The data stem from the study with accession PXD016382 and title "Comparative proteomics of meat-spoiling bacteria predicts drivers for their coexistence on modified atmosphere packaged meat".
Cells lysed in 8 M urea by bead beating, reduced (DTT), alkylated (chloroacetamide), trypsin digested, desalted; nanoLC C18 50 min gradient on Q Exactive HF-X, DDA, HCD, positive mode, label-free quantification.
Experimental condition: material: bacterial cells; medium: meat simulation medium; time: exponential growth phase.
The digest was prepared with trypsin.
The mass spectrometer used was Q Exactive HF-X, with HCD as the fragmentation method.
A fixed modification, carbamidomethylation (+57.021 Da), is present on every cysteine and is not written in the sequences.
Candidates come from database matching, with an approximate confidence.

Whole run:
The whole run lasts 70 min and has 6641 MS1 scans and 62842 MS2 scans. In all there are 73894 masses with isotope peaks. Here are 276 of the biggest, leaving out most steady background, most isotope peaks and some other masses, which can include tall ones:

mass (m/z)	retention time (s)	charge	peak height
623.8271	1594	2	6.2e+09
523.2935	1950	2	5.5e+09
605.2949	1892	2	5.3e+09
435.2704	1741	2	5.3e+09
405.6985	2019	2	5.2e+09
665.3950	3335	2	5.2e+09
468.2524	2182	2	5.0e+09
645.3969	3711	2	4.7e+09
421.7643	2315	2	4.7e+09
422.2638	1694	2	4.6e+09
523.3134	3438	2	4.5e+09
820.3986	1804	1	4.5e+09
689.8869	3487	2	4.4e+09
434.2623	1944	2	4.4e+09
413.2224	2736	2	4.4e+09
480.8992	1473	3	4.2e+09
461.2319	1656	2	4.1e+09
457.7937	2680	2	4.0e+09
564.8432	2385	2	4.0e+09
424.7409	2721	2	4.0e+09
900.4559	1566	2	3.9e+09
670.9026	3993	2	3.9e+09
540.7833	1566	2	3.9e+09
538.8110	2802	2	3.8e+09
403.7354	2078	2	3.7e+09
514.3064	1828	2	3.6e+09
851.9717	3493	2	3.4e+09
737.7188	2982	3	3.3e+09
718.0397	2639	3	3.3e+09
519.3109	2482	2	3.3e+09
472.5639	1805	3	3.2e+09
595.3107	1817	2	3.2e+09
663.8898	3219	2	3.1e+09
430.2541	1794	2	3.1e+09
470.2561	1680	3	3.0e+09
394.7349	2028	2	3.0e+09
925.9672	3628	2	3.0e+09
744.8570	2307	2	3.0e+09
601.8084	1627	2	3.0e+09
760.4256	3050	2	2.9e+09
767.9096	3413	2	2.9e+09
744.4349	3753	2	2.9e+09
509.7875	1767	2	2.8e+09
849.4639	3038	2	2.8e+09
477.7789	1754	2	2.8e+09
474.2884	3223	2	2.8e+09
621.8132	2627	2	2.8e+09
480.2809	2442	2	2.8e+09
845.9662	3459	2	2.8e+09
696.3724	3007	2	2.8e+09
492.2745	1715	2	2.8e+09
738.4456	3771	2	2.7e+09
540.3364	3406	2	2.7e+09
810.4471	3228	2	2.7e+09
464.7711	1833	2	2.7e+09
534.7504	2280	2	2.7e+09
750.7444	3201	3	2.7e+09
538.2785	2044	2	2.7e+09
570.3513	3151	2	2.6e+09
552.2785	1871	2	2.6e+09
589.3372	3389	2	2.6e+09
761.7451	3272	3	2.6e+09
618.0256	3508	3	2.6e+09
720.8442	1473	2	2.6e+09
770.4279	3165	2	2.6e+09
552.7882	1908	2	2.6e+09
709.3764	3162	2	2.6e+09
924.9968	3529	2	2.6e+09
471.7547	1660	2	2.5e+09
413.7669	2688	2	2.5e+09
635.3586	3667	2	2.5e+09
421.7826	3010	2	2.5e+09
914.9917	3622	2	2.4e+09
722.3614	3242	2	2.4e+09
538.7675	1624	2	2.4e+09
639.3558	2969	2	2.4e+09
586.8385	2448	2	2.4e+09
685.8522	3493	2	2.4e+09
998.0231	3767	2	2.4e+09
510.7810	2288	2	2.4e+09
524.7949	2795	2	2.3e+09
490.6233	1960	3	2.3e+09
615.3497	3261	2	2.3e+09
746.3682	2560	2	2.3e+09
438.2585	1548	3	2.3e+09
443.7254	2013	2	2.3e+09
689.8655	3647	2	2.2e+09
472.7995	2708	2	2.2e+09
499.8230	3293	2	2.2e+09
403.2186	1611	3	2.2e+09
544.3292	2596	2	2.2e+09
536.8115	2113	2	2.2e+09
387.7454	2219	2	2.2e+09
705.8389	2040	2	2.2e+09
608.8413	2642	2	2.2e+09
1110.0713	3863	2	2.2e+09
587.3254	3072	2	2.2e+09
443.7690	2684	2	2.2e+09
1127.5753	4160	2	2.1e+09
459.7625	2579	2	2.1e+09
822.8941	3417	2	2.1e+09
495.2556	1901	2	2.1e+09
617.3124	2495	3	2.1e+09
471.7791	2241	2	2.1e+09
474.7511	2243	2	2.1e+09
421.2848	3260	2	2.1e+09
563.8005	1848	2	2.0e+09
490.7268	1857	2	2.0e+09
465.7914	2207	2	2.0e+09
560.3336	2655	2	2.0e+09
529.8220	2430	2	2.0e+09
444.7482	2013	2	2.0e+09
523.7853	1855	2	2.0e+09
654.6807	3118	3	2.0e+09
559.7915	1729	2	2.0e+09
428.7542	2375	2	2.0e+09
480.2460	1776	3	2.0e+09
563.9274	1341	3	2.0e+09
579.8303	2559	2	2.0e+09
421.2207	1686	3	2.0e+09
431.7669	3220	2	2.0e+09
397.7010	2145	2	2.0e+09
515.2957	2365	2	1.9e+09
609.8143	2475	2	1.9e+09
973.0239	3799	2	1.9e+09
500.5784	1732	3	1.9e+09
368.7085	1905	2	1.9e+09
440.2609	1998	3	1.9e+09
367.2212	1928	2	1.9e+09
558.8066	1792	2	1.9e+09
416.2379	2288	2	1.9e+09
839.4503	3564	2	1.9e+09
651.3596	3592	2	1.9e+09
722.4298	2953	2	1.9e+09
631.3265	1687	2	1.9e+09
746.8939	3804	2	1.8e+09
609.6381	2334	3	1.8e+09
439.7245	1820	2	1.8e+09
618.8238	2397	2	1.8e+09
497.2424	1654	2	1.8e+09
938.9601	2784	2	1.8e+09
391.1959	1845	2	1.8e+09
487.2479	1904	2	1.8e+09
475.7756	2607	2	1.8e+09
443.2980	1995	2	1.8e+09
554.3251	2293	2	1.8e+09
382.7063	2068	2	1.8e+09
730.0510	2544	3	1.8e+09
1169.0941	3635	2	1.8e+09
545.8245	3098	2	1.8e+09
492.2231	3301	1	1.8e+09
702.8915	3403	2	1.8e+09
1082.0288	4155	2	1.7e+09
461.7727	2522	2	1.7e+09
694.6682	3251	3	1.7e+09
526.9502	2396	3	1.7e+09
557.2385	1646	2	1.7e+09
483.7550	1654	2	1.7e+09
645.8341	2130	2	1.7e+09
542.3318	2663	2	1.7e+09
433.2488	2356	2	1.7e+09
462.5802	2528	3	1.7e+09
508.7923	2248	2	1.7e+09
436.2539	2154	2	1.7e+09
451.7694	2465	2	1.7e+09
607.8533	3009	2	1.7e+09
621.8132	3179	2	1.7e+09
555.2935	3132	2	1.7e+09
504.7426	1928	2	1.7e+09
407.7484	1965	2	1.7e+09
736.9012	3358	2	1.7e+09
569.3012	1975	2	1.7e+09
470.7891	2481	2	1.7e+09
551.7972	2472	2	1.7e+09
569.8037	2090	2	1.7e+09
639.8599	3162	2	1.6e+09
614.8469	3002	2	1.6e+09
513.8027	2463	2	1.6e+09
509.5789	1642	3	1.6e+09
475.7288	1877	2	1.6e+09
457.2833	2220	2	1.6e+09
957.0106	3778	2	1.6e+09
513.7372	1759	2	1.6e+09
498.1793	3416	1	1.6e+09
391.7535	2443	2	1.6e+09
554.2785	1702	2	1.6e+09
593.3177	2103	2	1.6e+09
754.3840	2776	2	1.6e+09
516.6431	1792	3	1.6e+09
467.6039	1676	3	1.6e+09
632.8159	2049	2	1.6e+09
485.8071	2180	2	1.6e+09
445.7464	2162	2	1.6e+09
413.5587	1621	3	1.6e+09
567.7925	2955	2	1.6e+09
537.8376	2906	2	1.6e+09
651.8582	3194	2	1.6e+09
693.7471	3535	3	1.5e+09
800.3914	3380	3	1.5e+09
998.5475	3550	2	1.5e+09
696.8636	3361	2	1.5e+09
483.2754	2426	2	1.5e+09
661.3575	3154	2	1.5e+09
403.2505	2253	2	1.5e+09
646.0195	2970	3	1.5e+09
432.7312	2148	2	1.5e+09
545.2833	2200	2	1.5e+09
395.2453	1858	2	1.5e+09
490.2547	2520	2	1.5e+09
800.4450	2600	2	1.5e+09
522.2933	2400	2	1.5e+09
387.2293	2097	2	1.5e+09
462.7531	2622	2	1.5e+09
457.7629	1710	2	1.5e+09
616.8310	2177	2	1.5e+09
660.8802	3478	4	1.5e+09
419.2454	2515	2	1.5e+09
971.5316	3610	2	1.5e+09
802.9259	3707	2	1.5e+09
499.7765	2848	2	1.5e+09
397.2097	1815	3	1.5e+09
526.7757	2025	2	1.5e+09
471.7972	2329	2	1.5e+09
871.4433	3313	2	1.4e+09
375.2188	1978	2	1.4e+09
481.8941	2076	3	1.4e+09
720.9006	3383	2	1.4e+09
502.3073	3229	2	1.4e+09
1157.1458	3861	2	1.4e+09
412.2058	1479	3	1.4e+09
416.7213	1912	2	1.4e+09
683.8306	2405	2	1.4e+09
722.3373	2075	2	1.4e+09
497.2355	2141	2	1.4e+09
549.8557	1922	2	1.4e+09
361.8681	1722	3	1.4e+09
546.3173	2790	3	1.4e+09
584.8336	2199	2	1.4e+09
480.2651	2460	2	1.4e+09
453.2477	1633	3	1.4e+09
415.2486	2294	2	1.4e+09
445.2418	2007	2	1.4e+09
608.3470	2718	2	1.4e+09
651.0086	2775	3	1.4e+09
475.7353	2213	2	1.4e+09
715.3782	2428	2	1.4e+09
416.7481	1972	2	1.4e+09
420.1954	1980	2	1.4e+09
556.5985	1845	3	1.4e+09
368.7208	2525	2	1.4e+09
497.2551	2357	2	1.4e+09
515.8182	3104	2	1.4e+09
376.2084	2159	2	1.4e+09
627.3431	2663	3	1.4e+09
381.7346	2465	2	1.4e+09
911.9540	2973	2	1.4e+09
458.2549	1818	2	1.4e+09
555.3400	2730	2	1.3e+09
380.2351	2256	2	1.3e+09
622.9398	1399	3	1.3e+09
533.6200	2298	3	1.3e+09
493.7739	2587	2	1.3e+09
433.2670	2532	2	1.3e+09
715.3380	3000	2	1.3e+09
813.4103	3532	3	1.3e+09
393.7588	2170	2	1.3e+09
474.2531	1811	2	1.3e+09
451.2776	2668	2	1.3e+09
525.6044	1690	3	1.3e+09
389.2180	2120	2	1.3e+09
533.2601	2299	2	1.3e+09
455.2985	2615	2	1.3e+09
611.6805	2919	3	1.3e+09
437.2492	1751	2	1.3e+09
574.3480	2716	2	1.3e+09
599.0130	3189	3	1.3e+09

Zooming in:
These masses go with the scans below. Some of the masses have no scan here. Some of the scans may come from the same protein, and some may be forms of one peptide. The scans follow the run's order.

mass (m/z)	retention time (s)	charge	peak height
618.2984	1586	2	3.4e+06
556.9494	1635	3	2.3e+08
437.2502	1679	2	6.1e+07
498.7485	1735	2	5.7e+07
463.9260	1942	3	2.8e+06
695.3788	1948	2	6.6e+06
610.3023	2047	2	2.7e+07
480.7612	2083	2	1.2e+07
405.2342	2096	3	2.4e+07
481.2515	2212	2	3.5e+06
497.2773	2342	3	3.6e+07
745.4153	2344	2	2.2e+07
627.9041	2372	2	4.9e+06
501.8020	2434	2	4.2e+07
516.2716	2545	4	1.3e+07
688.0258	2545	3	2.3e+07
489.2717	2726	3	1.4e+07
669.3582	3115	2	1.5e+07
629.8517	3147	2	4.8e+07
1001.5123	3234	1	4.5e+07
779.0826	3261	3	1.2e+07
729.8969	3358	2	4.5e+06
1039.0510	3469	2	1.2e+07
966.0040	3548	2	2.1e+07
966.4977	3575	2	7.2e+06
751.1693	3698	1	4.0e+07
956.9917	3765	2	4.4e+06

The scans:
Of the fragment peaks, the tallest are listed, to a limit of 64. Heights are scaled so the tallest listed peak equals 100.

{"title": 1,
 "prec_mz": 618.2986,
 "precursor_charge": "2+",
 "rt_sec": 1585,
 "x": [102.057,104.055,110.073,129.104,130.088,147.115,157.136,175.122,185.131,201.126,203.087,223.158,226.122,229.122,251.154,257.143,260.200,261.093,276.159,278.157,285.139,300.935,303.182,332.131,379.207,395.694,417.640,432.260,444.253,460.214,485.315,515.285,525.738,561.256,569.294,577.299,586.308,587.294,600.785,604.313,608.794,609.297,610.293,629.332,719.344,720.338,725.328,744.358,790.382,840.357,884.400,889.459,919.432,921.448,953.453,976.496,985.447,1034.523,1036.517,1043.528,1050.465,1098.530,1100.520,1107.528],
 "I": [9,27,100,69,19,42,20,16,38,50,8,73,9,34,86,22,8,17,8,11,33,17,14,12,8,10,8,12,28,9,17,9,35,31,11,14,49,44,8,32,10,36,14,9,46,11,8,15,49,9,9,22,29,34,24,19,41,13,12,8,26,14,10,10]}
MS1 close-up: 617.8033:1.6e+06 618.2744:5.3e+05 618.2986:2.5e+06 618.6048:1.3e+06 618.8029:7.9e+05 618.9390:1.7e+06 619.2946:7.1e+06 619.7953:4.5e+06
Peak labels:
110.073	imm. H
251.154	b2
223.158	a2
129.104	y1-H2O
147.115	y1
985.447	y9
609.297	p-H2O++
921.448	y9-CH4SO
104.055	imm. M
130.088	y1-NH3
1098.530	y10
278.157	y2
884.400	y8
379.207	y3
Peptide: HLTTDM[Oxidation]AATMK 0.99
Source protein: DNA topoisomerase (RAK27_06545, A0AAW9JPC2)
Likely co-fragmented peptide: KMSEM[Oxidation]QPQLK, 2+, precursor 618.32. Ions: y2 260.200, y4 485.315, y7 889.459, y8 976.496, y9 1107.528

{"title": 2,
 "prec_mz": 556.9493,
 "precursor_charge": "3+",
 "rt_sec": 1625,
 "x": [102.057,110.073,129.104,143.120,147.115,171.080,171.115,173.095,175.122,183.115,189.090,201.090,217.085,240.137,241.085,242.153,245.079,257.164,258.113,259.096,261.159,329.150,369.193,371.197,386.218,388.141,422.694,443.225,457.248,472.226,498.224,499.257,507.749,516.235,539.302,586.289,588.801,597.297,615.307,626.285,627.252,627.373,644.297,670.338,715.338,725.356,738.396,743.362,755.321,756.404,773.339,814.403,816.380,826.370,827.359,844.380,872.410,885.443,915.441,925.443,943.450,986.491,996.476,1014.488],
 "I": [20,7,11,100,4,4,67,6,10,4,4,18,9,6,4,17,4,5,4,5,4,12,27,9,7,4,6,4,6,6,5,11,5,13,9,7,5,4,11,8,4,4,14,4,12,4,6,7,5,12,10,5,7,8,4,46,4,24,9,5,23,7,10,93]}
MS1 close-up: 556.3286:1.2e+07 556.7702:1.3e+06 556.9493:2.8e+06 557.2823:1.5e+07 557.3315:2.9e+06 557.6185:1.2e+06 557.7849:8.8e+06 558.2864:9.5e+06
Peak labels: no ion series assigned
Peptide: unassigned

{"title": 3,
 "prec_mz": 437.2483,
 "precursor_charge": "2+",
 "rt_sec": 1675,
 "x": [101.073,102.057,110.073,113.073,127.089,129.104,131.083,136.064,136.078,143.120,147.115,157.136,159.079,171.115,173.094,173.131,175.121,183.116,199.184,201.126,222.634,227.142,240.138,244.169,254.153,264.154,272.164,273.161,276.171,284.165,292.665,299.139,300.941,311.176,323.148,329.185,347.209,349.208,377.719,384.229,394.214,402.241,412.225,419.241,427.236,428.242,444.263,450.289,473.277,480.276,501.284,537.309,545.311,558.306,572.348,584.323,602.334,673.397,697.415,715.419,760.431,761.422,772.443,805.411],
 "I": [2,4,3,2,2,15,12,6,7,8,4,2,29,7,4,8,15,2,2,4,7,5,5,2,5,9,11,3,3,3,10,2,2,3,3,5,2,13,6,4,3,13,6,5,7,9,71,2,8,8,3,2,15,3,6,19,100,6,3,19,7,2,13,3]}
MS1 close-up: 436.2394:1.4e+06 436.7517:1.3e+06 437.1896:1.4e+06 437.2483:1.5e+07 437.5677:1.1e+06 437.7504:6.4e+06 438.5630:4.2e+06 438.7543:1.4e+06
Peak labels:
602.334	y6
444.263	y4
159.079	b2
584.323	y6-H2O
715.419	y7
545.311	y5
175.121	y1
349.208	y7-H2O++
772.443	y8
131.083	a2
272.164	b3
292.665	y6-H2O++
428.242	p-H2O++
264.154	y5-H2O++
143.120	int GL-CO
222.634	y4++
171.115	int GL
427.236	y4-NH3
377.719	y8-H2O++
412.225	b5-H2O
254.153	b3-H2O
329.185	b4
173.094	int AT
273.161	y5++
311.176	b4-H2O
697.415	y7-H2O
276.171	y2
244.169	a3
347.209	y3
Peptide: TGLGTPATR 0.99
Source protein: DNA topoisomerase (RAK27_06545, A0AAW9JPC2)

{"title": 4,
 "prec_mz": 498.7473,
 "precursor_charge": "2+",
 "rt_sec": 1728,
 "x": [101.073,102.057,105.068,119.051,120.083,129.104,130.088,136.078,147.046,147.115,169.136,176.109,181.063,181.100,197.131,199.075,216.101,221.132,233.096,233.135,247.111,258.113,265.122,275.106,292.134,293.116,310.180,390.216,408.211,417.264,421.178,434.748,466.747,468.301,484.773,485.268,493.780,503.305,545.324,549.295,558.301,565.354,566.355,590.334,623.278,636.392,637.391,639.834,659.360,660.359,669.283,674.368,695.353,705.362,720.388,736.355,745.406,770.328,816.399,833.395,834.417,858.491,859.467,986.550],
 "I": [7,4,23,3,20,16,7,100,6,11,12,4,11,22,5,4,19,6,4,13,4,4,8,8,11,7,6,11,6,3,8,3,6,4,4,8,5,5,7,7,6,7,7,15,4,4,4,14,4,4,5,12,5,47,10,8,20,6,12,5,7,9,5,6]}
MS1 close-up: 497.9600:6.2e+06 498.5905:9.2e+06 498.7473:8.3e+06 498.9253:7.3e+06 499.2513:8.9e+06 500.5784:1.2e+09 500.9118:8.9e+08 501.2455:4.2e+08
Peak labels:
136.078	imm. Y
705.362	y7
216.101	int SAG
590.334	y6
816.399	y8-NH3
390.216	y4
292.134	b2
275.106	b2-NH3
101.073	imm. Q
408.211	y8-H2O++
503.305	y5
Peptide: YQDSLSAGR 0.99
Source protein: DNA topoisomerase (RAK27_06545, A0AAW9JPC2)
Likely co-fragmented peptide: RSGETKPVAPPVPR, 3+, precursor 497.63. Ions: y4 468.301, y5 565.354, y6 636.392, b6 659.360

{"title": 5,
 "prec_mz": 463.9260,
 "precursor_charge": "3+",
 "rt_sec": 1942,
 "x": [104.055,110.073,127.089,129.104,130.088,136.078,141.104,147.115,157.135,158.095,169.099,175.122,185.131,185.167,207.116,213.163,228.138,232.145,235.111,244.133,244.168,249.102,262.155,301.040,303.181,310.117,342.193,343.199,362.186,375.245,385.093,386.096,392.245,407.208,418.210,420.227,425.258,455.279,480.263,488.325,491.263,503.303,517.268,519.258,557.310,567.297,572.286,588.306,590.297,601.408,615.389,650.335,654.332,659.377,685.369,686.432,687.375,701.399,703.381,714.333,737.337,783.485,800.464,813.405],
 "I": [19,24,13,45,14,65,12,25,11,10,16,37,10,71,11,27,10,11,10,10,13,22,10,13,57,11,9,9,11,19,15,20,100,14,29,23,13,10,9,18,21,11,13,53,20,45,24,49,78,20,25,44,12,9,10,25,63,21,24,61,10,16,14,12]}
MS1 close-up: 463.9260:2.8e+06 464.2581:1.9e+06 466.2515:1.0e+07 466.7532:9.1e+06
Peak labels:
590.297	y6
687.375	b7
303.181	y3
519.258	y5
588.306	b6
175.122	y1
418.210	y4
703.381	y7
572.286	y6-H2O
800.464	b8
517.268	b5
232.145	y2
685.369	y7-H2O
158.095	y1-NH3
244.133	b2
343.199	b3
659.377	a7
Peptide: KDVSSAVIATDAGR 0.90
Source protein: DNA topoisomerase (RAK27_06545, A0AAW9JPC2)
Likely co-fragmented peptide: IVM[Oxidation]SASFR, 2+, precursor 463.75. Ions: b2 213.163, y4 480.263, y5 567.297, y6 714.333, y7 813.405

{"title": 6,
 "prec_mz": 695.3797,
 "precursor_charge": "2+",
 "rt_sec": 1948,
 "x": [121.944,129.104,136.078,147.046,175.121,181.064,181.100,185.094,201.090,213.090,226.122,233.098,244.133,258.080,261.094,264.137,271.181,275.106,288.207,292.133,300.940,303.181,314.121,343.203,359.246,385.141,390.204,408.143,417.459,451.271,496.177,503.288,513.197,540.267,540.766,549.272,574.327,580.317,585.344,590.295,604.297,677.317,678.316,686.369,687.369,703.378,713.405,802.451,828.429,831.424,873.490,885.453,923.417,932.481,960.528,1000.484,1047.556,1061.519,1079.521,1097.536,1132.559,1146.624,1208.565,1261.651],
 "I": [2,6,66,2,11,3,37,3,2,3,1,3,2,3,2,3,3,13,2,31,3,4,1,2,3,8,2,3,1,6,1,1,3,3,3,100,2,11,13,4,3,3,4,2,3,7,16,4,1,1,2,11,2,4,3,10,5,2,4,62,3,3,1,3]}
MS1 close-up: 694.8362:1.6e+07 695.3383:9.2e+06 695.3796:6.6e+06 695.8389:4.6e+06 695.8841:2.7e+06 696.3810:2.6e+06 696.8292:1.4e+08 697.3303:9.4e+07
The same neutral mass as scan 5, at another charge and at about the same time. The peaks in common include scan 5's b2, b3, b7, y1, y3, y6 and y7.
Peak labels:
175.121	y1
703.378	y7
1047.556	y11
590.295	y6
303.181	y3
802.451	y8
1146.624	y12
960.528	y10
687.369	b7
1261.651	y13
343.203	b3
873.490	y9
244.133	b2
686.369	p-H2O++
226.122	b2-H2O
Peptide: KDVSSAVIATDAGR 0.90
Source protein: DNA topoisomerase (RAK27_06545, A0AAW9JPC2)

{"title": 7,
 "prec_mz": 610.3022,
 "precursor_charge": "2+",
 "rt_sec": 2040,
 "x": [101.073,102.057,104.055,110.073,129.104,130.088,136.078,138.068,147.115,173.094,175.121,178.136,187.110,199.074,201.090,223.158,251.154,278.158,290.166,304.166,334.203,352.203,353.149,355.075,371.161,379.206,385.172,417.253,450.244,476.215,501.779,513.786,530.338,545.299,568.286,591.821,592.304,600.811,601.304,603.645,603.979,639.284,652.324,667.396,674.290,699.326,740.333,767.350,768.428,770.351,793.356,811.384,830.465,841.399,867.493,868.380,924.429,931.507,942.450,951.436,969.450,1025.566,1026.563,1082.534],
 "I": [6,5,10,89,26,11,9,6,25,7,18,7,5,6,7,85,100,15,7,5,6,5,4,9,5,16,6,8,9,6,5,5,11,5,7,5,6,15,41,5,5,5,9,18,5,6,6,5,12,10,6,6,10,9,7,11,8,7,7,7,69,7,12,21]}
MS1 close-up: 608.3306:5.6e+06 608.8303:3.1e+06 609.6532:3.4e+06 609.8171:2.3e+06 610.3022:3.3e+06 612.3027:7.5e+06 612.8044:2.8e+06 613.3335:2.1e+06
Relative to scan 1, this peptide measures about 15.99 Da lighter. The peaks in common include scan 1's b2, y1, y2 and y3. Moved by the same mass: scan 1's y9 to 969.450, y10 to 1082.534.
Peak labels:
251.154	b2
110.073	imm. H
223.158	a2
969.450	y9
129.104	y1-H2O
147.115	y1
1082.534	y10
379.206	y3
278.158	y2
130.088	y1-NH3
104.055	imm. M
450.244	y4
841.399	b8
652.324	y6
924.429	b9-H2O
951.436	y9-H2O
942.450	b9
173.094	int AT
699.326	b6
767.350	y7
352.203	b3
Peptide: HLTTDMAATMK 0.99
Source protein: DNA topoisomerase (RAK27_06545, A0AAW9JPC2)

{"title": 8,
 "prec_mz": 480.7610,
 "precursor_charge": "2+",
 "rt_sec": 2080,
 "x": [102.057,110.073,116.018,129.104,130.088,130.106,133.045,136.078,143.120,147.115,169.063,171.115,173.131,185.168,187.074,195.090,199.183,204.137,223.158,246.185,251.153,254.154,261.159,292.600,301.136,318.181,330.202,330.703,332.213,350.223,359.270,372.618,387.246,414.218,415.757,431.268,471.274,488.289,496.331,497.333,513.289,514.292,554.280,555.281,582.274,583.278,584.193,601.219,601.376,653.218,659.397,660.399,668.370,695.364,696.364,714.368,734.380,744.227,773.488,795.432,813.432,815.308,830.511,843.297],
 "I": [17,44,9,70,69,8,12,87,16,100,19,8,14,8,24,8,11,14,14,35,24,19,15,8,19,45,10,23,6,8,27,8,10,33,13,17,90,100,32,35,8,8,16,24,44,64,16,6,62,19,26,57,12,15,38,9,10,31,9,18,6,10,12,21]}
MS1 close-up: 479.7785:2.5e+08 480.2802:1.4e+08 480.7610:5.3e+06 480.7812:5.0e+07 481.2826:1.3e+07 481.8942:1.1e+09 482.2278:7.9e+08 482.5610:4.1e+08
Peak labels: no ion series assigned
Peptide: no peptide assigned

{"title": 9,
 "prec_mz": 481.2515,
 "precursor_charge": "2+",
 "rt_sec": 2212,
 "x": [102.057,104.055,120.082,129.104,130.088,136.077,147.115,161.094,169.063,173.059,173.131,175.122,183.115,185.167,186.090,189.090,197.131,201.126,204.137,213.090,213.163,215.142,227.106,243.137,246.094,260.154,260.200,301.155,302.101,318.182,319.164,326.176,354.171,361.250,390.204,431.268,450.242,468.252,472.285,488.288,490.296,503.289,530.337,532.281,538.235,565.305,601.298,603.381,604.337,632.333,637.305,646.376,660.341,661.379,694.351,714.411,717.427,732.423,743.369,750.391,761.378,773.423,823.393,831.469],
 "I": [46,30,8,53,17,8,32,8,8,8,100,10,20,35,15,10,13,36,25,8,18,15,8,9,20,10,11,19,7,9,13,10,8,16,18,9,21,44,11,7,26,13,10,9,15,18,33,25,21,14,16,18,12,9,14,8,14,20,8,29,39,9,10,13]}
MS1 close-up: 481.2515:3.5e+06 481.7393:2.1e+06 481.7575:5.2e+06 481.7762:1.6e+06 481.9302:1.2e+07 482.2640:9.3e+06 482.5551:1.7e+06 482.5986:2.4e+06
Peak labels:
173.131	a2
129.104	y1-H2O
102.057	imm. E
761.378	y7
201.126	b2
147.115	y1
204.137	y2
183.115	b2-H2O
301.155	y3-H2O
390.204	y4
130.088	y1-NH3
632.333	y6
503.289	y5
319.164	y3
743.369	y7-H2O
Peptide: SLEEIAN[Deamidated]GK 0.90
Source protein: DNA topoisomerase (RAK27_06545, A0AAW9JPC2)

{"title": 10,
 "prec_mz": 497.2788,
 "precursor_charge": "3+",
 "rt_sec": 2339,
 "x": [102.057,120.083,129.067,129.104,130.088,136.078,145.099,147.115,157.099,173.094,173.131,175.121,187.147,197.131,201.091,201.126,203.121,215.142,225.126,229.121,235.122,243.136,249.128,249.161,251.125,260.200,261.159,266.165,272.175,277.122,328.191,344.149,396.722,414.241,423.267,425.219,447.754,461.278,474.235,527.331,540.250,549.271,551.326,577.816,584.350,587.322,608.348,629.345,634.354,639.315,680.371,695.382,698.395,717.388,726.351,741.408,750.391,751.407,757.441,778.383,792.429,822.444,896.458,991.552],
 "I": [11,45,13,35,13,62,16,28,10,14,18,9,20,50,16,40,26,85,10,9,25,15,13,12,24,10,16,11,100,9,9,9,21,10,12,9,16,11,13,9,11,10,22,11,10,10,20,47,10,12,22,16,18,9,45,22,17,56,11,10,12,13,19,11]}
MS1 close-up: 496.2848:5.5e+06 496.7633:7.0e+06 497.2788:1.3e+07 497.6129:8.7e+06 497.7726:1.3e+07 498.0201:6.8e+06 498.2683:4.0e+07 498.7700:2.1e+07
Peak labels:
120.083	imm. F
129.104	y1-H2O
147.115	y1
396.722	y7++
608.348	y5
698.395	b7
261.159	y2
695.382	y6
130.088	y1-NH3
792.429	y7
102.057	imm. E
461.278	y4
414.241	b4
584.350	b6
527.331	b5
Peptide: KGEVLGNPSFTVNK 0.99
Source protein: DNA topoisomerase (RAK27_06545, A0AAW9JPC2)

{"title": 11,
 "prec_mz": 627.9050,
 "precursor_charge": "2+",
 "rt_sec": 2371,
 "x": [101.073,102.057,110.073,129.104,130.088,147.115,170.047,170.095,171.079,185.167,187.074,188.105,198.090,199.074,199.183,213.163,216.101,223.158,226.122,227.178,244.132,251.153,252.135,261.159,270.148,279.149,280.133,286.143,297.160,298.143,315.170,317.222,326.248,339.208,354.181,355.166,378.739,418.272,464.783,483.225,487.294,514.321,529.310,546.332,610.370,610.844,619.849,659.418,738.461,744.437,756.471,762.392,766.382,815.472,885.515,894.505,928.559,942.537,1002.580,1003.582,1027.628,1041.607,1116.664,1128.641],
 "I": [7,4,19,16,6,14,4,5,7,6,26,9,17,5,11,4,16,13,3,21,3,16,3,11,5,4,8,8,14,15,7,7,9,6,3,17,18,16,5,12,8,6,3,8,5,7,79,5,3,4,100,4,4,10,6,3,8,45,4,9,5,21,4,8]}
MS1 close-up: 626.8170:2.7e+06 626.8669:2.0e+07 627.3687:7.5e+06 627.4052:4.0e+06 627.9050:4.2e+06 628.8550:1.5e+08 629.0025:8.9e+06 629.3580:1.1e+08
Peak labels:
227.178	b2
129.104	y1-H2O
147.115	y1
199.183	a2
815.472	y8
326.248	b3
928.559	y9
487.294	y5
130.088	y1-NH3
514.321	y10++
1027.628	y10
464.783	y9++
102.057	imm. E
744.437	y7
Peptide: ILVIAEKPSVGK via the M+1 peak 0.90
Source protein: DNA topoisomerase (RAK27_06545, A0AAW9JPC2)

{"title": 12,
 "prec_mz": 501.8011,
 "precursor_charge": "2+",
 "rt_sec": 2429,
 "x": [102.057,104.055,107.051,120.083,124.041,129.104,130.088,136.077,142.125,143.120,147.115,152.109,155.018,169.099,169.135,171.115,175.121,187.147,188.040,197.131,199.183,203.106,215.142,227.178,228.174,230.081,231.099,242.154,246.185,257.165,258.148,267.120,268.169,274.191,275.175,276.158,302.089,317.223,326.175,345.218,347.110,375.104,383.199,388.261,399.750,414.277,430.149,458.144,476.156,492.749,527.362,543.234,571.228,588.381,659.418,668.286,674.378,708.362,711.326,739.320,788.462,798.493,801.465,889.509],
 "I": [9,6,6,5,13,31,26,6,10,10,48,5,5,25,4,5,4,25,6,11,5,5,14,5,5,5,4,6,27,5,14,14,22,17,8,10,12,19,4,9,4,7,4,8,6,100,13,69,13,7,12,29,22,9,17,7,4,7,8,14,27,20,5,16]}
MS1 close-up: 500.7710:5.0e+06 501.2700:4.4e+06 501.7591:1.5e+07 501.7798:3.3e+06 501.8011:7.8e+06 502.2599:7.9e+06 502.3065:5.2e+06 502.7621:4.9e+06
Peak labels:
147.115	y1
129.104	y1-H2O
788.462	y7
130.088	y1-NH3
187.147	a2
659.418	y6
889.509	y8
215.142	b2
258.148	y2-NH3
197.131	b2-H2O
102.057	imm. E
588.381	y5
275.175	y2
388.261	y3
257.165	y2-H2O
326.175	b3-H2O
Peptide: LTEASLLQK 0.99
Source protein: DNA topoisomerase (RAK27_06545, A0AAW9JPC2)

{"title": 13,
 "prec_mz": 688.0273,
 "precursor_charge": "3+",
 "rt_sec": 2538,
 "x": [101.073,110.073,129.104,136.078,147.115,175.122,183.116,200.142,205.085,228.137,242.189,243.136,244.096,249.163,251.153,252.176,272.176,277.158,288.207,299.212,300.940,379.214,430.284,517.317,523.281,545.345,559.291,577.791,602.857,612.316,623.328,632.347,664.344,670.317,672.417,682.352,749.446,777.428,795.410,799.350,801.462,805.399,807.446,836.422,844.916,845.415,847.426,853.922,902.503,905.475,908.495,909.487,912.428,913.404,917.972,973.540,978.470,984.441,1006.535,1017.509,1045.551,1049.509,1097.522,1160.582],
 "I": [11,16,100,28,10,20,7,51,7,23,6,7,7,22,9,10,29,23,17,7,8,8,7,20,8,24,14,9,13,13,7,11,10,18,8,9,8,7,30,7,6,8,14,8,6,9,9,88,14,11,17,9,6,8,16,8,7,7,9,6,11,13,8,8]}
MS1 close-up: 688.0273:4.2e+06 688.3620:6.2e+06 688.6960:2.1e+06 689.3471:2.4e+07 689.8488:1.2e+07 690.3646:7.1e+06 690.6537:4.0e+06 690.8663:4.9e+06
Peak labels:
853.922	y15++
200.142	a2
795.410	y7
136.078	imm. Y
228.137	b2
277.158	int LY
249.163	int LY-CO
175.122	y1
517.317	y5
908.495	y8
917.972	y16++
110.073	imm. H
612.316	y16+++
101.073	imm. Q
632.347	y6
1045.551	y9
682.352	p-NH3+++
577.791	b10++
251.153	int HL
845.415	y15-NH3++
805.399	y14++
523.281	y9++
1160.582	y10
430.284	y4
242.189	int LK
844.916	y15-H2O++
1017.509	b9
Peptide: NLKPSQAYDHLYDSAIAR 0.99
Source protein: DNA topoisomerase (RAK27_06545, A0AAW9JPC2)

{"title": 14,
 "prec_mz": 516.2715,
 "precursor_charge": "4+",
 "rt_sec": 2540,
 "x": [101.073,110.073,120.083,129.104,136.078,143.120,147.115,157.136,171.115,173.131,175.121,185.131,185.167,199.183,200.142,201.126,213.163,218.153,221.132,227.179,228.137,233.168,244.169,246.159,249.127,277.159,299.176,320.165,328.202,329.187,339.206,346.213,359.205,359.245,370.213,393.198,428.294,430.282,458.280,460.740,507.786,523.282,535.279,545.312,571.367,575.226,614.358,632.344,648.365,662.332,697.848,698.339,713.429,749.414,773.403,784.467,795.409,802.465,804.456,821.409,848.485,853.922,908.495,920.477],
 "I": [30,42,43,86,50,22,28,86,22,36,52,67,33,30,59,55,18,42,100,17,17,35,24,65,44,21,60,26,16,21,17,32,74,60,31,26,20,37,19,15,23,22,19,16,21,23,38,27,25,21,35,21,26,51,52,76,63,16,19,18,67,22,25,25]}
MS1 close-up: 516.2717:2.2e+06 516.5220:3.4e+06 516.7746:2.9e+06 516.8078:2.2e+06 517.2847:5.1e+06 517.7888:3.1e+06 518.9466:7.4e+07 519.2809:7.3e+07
Same neutral mass as scan 13, at another charge and at about the same time. Recurring here: that scan's b2, y1, y4, y6, y7, y8, y9++ and y15++.
Peak labels:
246.159	y2
795.409	y7
359.245	y3
200.142	a2
175.121	y1
136.078	imm. Y
110.073	imm. H
430.282	y4
697.848	y12++
370.213	b7++
101.073	imm. Q
632.344	y6
908.495	y8
853.922	y15++
523.282	y9++
662.332	y11++
339.206	b3-NH3
228.137	b2
Peptide: NLKPSQAYDHLYDSAIAR 0.98
Source protein: DNA topoisomerase (RAK27_06545, A0AAW9JPC2)
Likely co-fragmented peptide: TFAVGEPIAK, 2+, precursor 516.80. Ions: y1 147.115, y2 218.153, b2 249.127, b3 320.165, y4 428.294, y6 614.358, y7 713.429, y8 784.467

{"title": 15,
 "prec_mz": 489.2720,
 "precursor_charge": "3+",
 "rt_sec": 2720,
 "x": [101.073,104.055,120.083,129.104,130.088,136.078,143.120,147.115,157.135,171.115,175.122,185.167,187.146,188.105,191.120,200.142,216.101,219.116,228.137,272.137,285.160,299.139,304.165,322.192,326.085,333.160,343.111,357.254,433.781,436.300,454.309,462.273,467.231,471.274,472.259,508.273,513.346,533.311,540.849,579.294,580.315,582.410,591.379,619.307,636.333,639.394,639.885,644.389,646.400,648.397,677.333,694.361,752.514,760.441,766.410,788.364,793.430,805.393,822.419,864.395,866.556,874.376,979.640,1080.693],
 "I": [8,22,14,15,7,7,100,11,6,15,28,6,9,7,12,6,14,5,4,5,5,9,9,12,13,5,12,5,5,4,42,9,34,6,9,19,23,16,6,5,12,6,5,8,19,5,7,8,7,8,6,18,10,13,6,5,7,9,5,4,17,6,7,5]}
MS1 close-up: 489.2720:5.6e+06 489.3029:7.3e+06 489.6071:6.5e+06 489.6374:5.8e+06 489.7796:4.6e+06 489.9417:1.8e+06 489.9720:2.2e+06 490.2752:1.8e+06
Peak labels:
467.231	y3
175.122	y1
513.346	b5
104.055	imm. M
694.361	y5
580.315	y4
805.393	y6-NH3
304.165	y2
644.389	b6
101.073	imm. Q
136.078	imm. Y
677.333	y5-NH3
822.419	y6
Peptide: KTLGLMQNLYER 0.99
Source protein: DNA topoisomerase (RAK27_06545, A0AAW9JPC2)

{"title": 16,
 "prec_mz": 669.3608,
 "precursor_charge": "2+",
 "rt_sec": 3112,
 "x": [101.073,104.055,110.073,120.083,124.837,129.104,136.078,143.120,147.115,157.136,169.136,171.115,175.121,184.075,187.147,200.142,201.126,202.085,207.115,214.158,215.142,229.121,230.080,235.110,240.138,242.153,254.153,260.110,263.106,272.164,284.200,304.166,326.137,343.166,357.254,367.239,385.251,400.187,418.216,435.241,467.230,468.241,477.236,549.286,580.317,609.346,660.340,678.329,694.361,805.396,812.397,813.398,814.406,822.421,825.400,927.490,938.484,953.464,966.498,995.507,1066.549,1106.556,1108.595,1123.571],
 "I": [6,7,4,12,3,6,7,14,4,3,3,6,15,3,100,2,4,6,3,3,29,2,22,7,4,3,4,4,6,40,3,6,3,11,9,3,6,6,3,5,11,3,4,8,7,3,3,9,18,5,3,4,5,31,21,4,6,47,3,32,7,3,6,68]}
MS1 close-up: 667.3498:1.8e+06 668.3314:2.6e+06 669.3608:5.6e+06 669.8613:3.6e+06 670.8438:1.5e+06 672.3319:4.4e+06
Relative to scan 15, the neutral mass is about 128.09 Da lighter. Shared peaks include scan 15's y1, y2, y3, y4, y5 and y6. Moved by the same mass: scan 15's b5 to 385.251 (b4 here).
Peak labels:
187.147	a2
1123.571	y9
953.464	y7
272.164	b3
822.421	y6
215.142	b2
694.361	y5
175.121	y1
143.120	int LG-CO
467.230	y3
357.254	a4
136.078	imm. Y
1066.549	y8
104.055	imm. M
580.317	y4
101.073	imm. Q
385.251	b4
304.166	y2
171.115	int LG
805.396	y6-NH3
254.153	b3-H2O
260.110	int MQ
477.236	y7++
284.200	int LGL
367.239	b4-H2O
Peptide: TLGLMQNLYER 0.90
Source protein: DNA topoisomerase (RAK27_06545, A0AAW9JPC2)
Likely co-fragmented peptide: NDLGLFENPYR, 2+, precursor 669.34. Ions: b2 230.080, b3 343.166, b4 400.187, y3 435.241, y4 549.286, b6 660.340, y5 678.329, y6 825.400, y7 938.484, y8 995.507, y9 1108.595

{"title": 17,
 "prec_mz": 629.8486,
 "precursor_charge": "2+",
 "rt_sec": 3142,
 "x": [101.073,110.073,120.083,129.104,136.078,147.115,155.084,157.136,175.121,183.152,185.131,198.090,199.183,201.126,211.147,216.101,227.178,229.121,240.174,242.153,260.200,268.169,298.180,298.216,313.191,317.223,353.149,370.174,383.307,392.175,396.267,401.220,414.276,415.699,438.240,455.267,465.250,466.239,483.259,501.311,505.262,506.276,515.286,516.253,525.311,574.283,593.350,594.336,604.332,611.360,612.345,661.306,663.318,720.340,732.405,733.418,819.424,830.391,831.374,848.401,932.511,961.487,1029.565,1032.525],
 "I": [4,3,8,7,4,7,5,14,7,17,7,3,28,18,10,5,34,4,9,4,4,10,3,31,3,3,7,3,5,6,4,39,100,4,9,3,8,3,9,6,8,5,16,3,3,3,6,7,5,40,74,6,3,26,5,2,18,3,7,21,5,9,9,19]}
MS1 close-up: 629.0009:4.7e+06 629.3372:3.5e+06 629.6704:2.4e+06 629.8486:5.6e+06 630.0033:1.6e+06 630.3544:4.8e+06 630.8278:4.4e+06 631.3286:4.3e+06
Peak labels:
401.220	y3
227.178	b2
298.216	b3
199.183	a2
720.340	y6
848.401	y7
1032.525	y9
961.487	y8
120.083	imm. F
831.374	y7-NH3
175.121	y1
101.073	imm. Q
415.699	y7-H2O++
830.391	y7-H2O
663.318	y5
313.191	int AIQ
516.253	y4
Peptide: LLAIQGFDPER 0.90
Source protein: DNA topoisomerase (RAK27_06545, A0AAW9JPC2)

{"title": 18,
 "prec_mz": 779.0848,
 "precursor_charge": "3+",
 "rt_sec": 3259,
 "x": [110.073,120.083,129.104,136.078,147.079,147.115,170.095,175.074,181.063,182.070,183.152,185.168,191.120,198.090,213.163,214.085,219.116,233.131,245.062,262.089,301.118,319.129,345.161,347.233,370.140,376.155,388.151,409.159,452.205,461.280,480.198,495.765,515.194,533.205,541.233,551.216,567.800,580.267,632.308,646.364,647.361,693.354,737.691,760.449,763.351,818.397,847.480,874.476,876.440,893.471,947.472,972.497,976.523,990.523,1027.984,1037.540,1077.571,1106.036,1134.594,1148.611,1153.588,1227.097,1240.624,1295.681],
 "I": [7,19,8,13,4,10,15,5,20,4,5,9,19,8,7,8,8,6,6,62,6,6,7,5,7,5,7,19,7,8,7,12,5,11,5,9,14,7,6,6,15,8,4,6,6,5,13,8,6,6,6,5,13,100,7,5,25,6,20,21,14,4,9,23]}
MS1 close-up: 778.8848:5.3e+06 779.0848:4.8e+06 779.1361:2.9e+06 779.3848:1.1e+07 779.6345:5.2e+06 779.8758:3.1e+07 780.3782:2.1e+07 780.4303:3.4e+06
Peak labels:
1134.594	y9
567.800	y9++
136.078	imm. Y
874.476	y7
646.364	y5
1037.540	y8
972.497	b8-H2O
Peptide: EKQQIEYAPLPYDLTELQR via the M+1 peak 0.60
Source protein: DNA topoisomerase (RAK27_06545, A0AAW9JPC2), if the peptide is right

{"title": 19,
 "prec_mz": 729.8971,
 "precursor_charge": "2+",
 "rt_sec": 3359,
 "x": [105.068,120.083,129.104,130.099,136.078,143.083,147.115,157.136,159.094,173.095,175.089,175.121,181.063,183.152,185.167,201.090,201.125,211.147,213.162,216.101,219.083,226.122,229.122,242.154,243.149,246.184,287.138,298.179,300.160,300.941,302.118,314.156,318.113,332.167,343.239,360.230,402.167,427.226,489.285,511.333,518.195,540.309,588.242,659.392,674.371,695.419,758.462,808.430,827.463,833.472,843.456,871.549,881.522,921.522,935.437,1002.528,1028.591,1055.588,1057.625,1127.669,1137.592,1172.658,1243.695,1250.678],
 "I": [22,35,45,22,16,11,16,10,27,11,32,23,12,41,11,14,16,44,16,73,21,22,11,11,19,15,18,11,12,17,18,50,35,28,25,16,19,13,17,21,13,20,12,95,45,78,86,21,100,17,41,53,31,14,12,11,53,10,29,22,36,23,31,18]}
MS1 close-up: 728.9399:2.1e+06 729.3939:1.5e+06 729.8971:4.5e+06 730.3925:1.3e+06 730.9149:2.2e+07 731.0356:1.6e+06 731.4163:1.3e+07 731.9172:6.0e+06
Peak labels:
659.392	y6
758.462	y7
216.101	b2
871.549	y8
1243.695	y11
1057.625	y9
159.094	imm. W
1172.658	y10
175.121	y1
402.167	b4
287.138	b3
489.285	y4
Peptide: SQADWLVGLNVTR 0.99
Source protein: DNA topoisomerase (RAK27_06545, A0AAW9JPC2)
Likely co-fragmented peptide: MSIVFSVPSPAPVK, 2+, precursor 729.92. Ions: y1 147.115, b2 219.083, y2 246.184, b3 332.167, y3 343.239, y5 511.333, y7 695.419, y9 881.522, y10 1028.591

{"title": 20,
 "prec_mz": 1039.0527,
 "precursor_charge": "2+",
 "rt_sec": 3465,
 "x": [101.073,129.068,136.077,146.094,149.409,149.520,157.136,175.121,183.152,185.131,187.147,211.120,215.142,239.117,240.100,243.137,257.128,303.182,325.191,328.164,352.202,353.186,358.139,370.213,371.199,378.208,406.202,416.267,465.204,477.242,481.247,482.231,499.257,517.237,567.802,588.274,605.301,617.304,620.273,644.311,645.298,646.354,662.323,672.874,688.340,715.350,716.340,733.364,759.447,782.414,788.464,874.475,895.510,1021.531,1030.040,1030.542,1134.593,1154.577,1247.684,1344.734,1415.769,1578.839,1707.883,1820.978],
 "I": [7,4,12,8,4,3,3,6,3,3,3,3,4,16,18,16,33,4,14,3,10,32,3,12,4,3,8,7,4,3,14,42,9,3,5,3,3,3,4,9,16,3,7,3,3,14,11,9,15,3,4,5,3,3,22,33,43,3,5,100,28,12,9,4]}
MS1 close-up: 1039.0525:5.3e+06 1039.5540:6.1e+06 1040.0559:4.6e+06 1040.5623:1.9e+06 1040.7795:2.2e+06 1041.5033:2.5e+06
Peak labels:
1344.734	y11
1134.593	y9
482.231	b4-NH3
257.128	b2
1030.542	p-NH3++
353.186	b3-NH3
1415.769	y12
1030.040	p-H2O++
240.100	b2-NH3
243.137	int IE
239.117	b2-H2O
645.298	b5-NH3
759.447	y6
715.350	b6-H2O
481.247	b4-H2O
370.213	b3
1578.839	y13
136.077	imm. Y
716.340	b6-NH3
352.202	b3-H2O
733.364	b6
644.311	b5-H2O
499.257	b4
1707.883	y14
406.202	int IEY
101.073	a1
416.267	y3
662.323	b5
175.121	y1
567.802	y9++
874.475	y7
1247.684	y10
215.142	int LT
1820.978	y15
371.199	int QIE
303.182	y2
646.354	y5
187.147	int LT-CO
477.242	int IEYA
672.874	y11++
Peptide: QQIEYAPLPYDLTELQR 0.99
Source protein: DNA topoisomerase (RAK27_06545, A0AAW9JPC2)

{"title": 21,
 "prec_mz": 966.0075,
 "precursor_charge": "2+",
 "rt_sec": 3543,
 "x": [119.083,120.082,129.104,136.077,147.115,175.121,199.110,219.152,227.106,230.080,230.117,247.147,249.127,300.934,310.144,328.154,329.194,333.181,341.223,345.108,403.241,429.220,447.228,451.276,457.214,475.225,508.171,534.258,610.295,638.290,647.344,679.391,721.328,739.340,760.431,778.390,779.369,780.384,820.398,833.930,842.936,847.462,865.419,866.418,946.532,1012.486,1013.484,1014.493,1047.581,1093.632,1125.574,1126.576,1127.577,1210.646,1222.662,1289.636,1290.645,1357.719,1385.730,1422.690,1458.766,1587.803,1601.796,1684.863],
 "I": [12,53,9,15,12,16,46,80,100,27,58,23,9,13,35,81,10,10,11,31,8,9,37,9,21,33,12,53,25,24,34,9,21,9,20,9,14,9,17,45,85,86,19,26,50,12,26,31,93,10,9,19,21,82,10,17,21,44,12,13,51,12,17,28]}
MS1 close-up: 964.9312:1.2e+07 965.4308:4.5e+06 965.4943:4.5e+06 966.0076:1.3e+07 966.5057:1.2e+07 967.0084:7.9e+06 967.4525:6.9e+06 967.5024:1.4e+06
Peak labels:
227.106	int PE
1047.581	y10
847.462	y8
842.936	y15++
1210.646	y11
328.154	int PET
219.152	a2
534.258	y5
120.082	imm. F
1458.766	y13
946.532	y9
199.110	int PE-CO
833.930	y15-H2O++
1357.719	y12
447.228	y4
310.144	int PET-H2O
647.344	y6
475.225	int PETF
1684.863	y15
866.418	b7-H2O
638.290	int PETFY
247.147	b2
760.431	y7
136.077	imm. Y
1587.803	y14
147.115	y1
333.181	y3
129.104	y1-H2O
739.340	int PETFYT
429.220	y4-H2O
249.127	int TF
Peptide: FVPETFYTVSLLSNGEK 0.99
Source protein: DNA topoisomerase (RAK27_06545, A0AAW9JPC2)

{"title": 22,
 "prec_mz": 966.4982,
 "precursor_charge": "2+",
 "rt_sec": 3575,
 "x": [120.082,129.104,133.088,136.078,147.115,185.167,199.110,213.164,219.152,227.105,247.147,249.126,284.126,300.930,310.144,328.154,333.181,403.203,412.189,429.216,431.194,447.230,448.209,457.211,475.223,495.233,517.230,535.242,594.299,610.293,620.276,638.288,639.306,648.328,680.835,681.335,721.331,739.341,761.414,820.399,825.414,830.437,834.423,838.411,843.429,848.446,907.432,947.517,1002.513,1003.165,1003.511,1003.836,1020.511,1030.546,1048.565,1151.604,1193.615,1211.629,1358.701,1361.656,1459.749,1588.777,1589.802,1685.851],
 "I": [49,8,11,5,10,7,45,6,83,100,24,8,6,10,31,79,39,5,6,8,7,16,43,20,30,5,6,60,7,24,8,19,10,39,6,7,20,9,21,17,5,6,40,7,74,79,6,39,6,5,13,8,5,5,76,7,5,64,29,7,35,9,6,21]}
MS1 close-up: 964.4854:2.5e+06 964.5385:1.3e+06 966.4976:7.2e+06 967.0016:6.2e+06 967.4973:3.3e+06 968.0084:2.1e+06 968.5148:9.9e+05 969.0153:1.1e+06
Relative to scan 21, this peptide measures about 0.98 Da heavier. The peaks in common include that scan's b2, y1 and y3. Shifted by that mass: that scan's y4 to 448.209, y5 to 535.242, y6 to 648.328, y7 to 761.414, y8 to 848.446.
Peak labels:
227.105	int PE
219.152	a2
848.446	y8
328.154	int PET
1048.565	y10
843.429	y15++
1211.629	y11
535.242	y5
120.082	imm. F
199.110	int PE-CO
448.209	y4
834.423	y15-H2O++
947.517	y9
648.328	y6
333.181	y3
1459.749	y13
310.144	int PET-H2O
475.223	int PETF
1358.701	y12
247.147	b2
1685.851	y15
761.414	y7
638.288	int PETFY
147.115	y1
739.341	int PETFYT
129.104	y1-H2O
249.126	int TF
517.230	y5-H2O
830.437	y8-H2O
412.189	int TFY
136.078	imm. Y
1030.546	y10-H2O
1193.615	y11-H2O
Peptide: FVPETFYTVSLLSN[Deamidated]GEK 0.98
Source protein: DNA topoisomerase (RAK27_06545, A0AAW9JPC2)

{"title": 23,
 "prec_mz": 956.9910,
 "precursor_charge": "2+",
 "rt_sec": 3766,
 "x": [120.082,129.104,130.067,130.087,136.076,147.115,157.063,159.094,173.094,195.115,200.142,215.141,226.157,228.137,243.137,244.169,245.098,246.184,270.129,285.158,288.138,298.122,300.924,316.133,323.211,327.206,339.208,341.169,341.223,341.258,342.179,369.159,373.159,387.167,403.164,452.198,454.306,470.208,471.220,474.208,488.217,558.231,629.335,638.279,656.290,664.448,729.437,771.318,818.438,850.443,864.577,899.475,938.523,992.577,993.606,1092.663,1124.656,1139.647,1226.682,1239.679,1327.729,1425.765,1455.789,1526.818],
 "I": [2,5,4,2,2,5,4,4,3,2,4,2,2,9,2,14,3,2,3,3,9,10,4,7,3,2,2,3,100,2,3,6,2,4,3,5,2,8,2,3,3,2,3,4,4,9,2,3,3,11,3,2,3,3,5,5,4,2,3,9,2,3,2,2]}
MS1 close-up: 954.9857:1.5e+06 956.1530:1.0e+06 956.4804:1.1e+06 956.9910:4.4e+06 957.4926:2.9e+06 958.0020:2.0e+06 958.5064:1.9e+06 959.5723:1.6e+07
Peak labels:
341.223	y3
244.169	y2
298.122	b2-H2O
664.448	y6
1239.679	y11
288.138	a2
470.208	b4-H2O
316.133	b2
369.159	b3-H2O
147.115	y1
129.104	y1-H2O
993.606	y9
387.167	b3
656.290	b5-H2O
159.094	imm. W
1124.656	y10
403.164	int TWD
864.577	y8
1425.765	y12
488.217	b4
323.211	y3-H2O
173.094	int AT
771.318	b6-H2O
454.306	y4
130.087	y1-NH3
195.115	int PP
226.157	y2-H2O
1526.818	y13
Peptide: EWATWDMESLPLIPPK 0.99
Source protein: DNA topoisomerase (RAK27_06545, A0AAW9JPC2)

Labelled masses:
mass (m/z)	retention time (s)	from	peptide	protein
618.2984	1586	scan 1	HLTTDM[Oxidation]AATMK	DNA topoisomerase (A0AAW9JPC2)
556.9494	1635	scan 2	unassigned	-
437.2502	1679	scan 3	TGLGTPATR	DNA topoisomerase (A0AAW9JPC2)
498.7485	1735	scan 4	YQDSLSAGR	DNA topoisomerase (A0AAW9JPC2)
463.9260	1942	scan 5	KDVSSAVIATDAGR	DNA topoisomerase (A0AAW9JPC2)
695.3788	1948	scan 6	KDVSSAVIATDAGR	DNA topoisomerase (A0AAW9JPC2)
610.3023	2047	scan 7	HLTTDMAATMK	DNA topoisomerase (A0AAW9JPC2)
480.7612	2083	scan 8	unassigned	-
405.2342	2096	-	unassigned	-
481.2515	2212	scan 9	SLEEIAN[Deamidated]GK	DNA topoisomerase (A0AAW9JPC2)
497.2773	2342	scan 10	KGEVLGNPSFTVNK	DNA topoisomerase (A0AAW9JPC2)
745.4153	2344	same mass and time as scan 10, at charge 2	KGEVLGNPSFTVNK	DNA topoisomerase (A0AAW9JPC2)
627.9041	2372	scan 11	ILVIAEKPSVGK via the M+1 peak	DNA topoisomerase (A0AAW9JPC2)
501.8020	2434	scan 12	LTEASLLQK	DNA topoisomerase (A0AAW9JPC2)
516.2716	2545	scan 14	NLKPSQAYDHLYDSAIAR	DNA topoisomerase (A0AAW9JPC2)
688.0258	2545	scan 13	NLKPSQAYDHLYDSAIAR	DNA topoisomerase (A0AAW9JPC2)
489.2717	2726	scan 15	KTLGLMQNLYER	DNA topoisomerase (A0AAW9JPC2)
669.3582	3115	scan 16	TLGLMQNLYER	DNA topoisomerase (A0AAW9JPC2)
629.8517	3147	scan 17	LLAIQGFDPER	DNA topoisomerase (A0AAW9JPC2)
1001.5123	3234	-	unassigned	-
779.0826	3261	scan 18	EKQQIEYAPLPYDLTELQR via the M+1 peak (uncertain)	DNA topoisomerase (A0AAW9JPC2), if the peptide is right
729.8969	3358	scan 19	SQADWLVGLNVTR	DNA topoisomerase (A0AAW9JPC2)
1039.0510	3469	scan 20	QQIEYAPLPYDLTELQR	DNA topoisomerase (A0AAW9JPC2)
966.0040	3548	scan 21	FVPETFYTVSLLSNGEK	DNA topoisomerase (A0AAW9JPC2)
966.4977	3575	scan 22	FVPETFYTVSLLSN[Deamidated]GEK	DNA topoisomerase (A0AAW9JPC2)
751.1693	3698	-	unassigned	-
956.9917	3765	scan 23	EWATWDMESLPLIPPK	DNA topoisomerase (A0AAW9JPC2)

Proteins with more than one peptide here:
- Scans 1, 3, 4, 5, 6, 7, 9, 10, 11, 12, 13, 14, 15, 16, 17, 19, 20, 21, 22 and 23: 16 peptides of DNA topoisomerase (RAK27_06545, A0AAW9JPC2). These scans cover residues 3-14, 56-71, 94-107, 145-175, 181-189, 208-224, 262-278, 290-301, 314-324, 327-337, 442-455, 464-472, 476-484 and 533-541 of its 692 residues. Scan 18 may belong here too.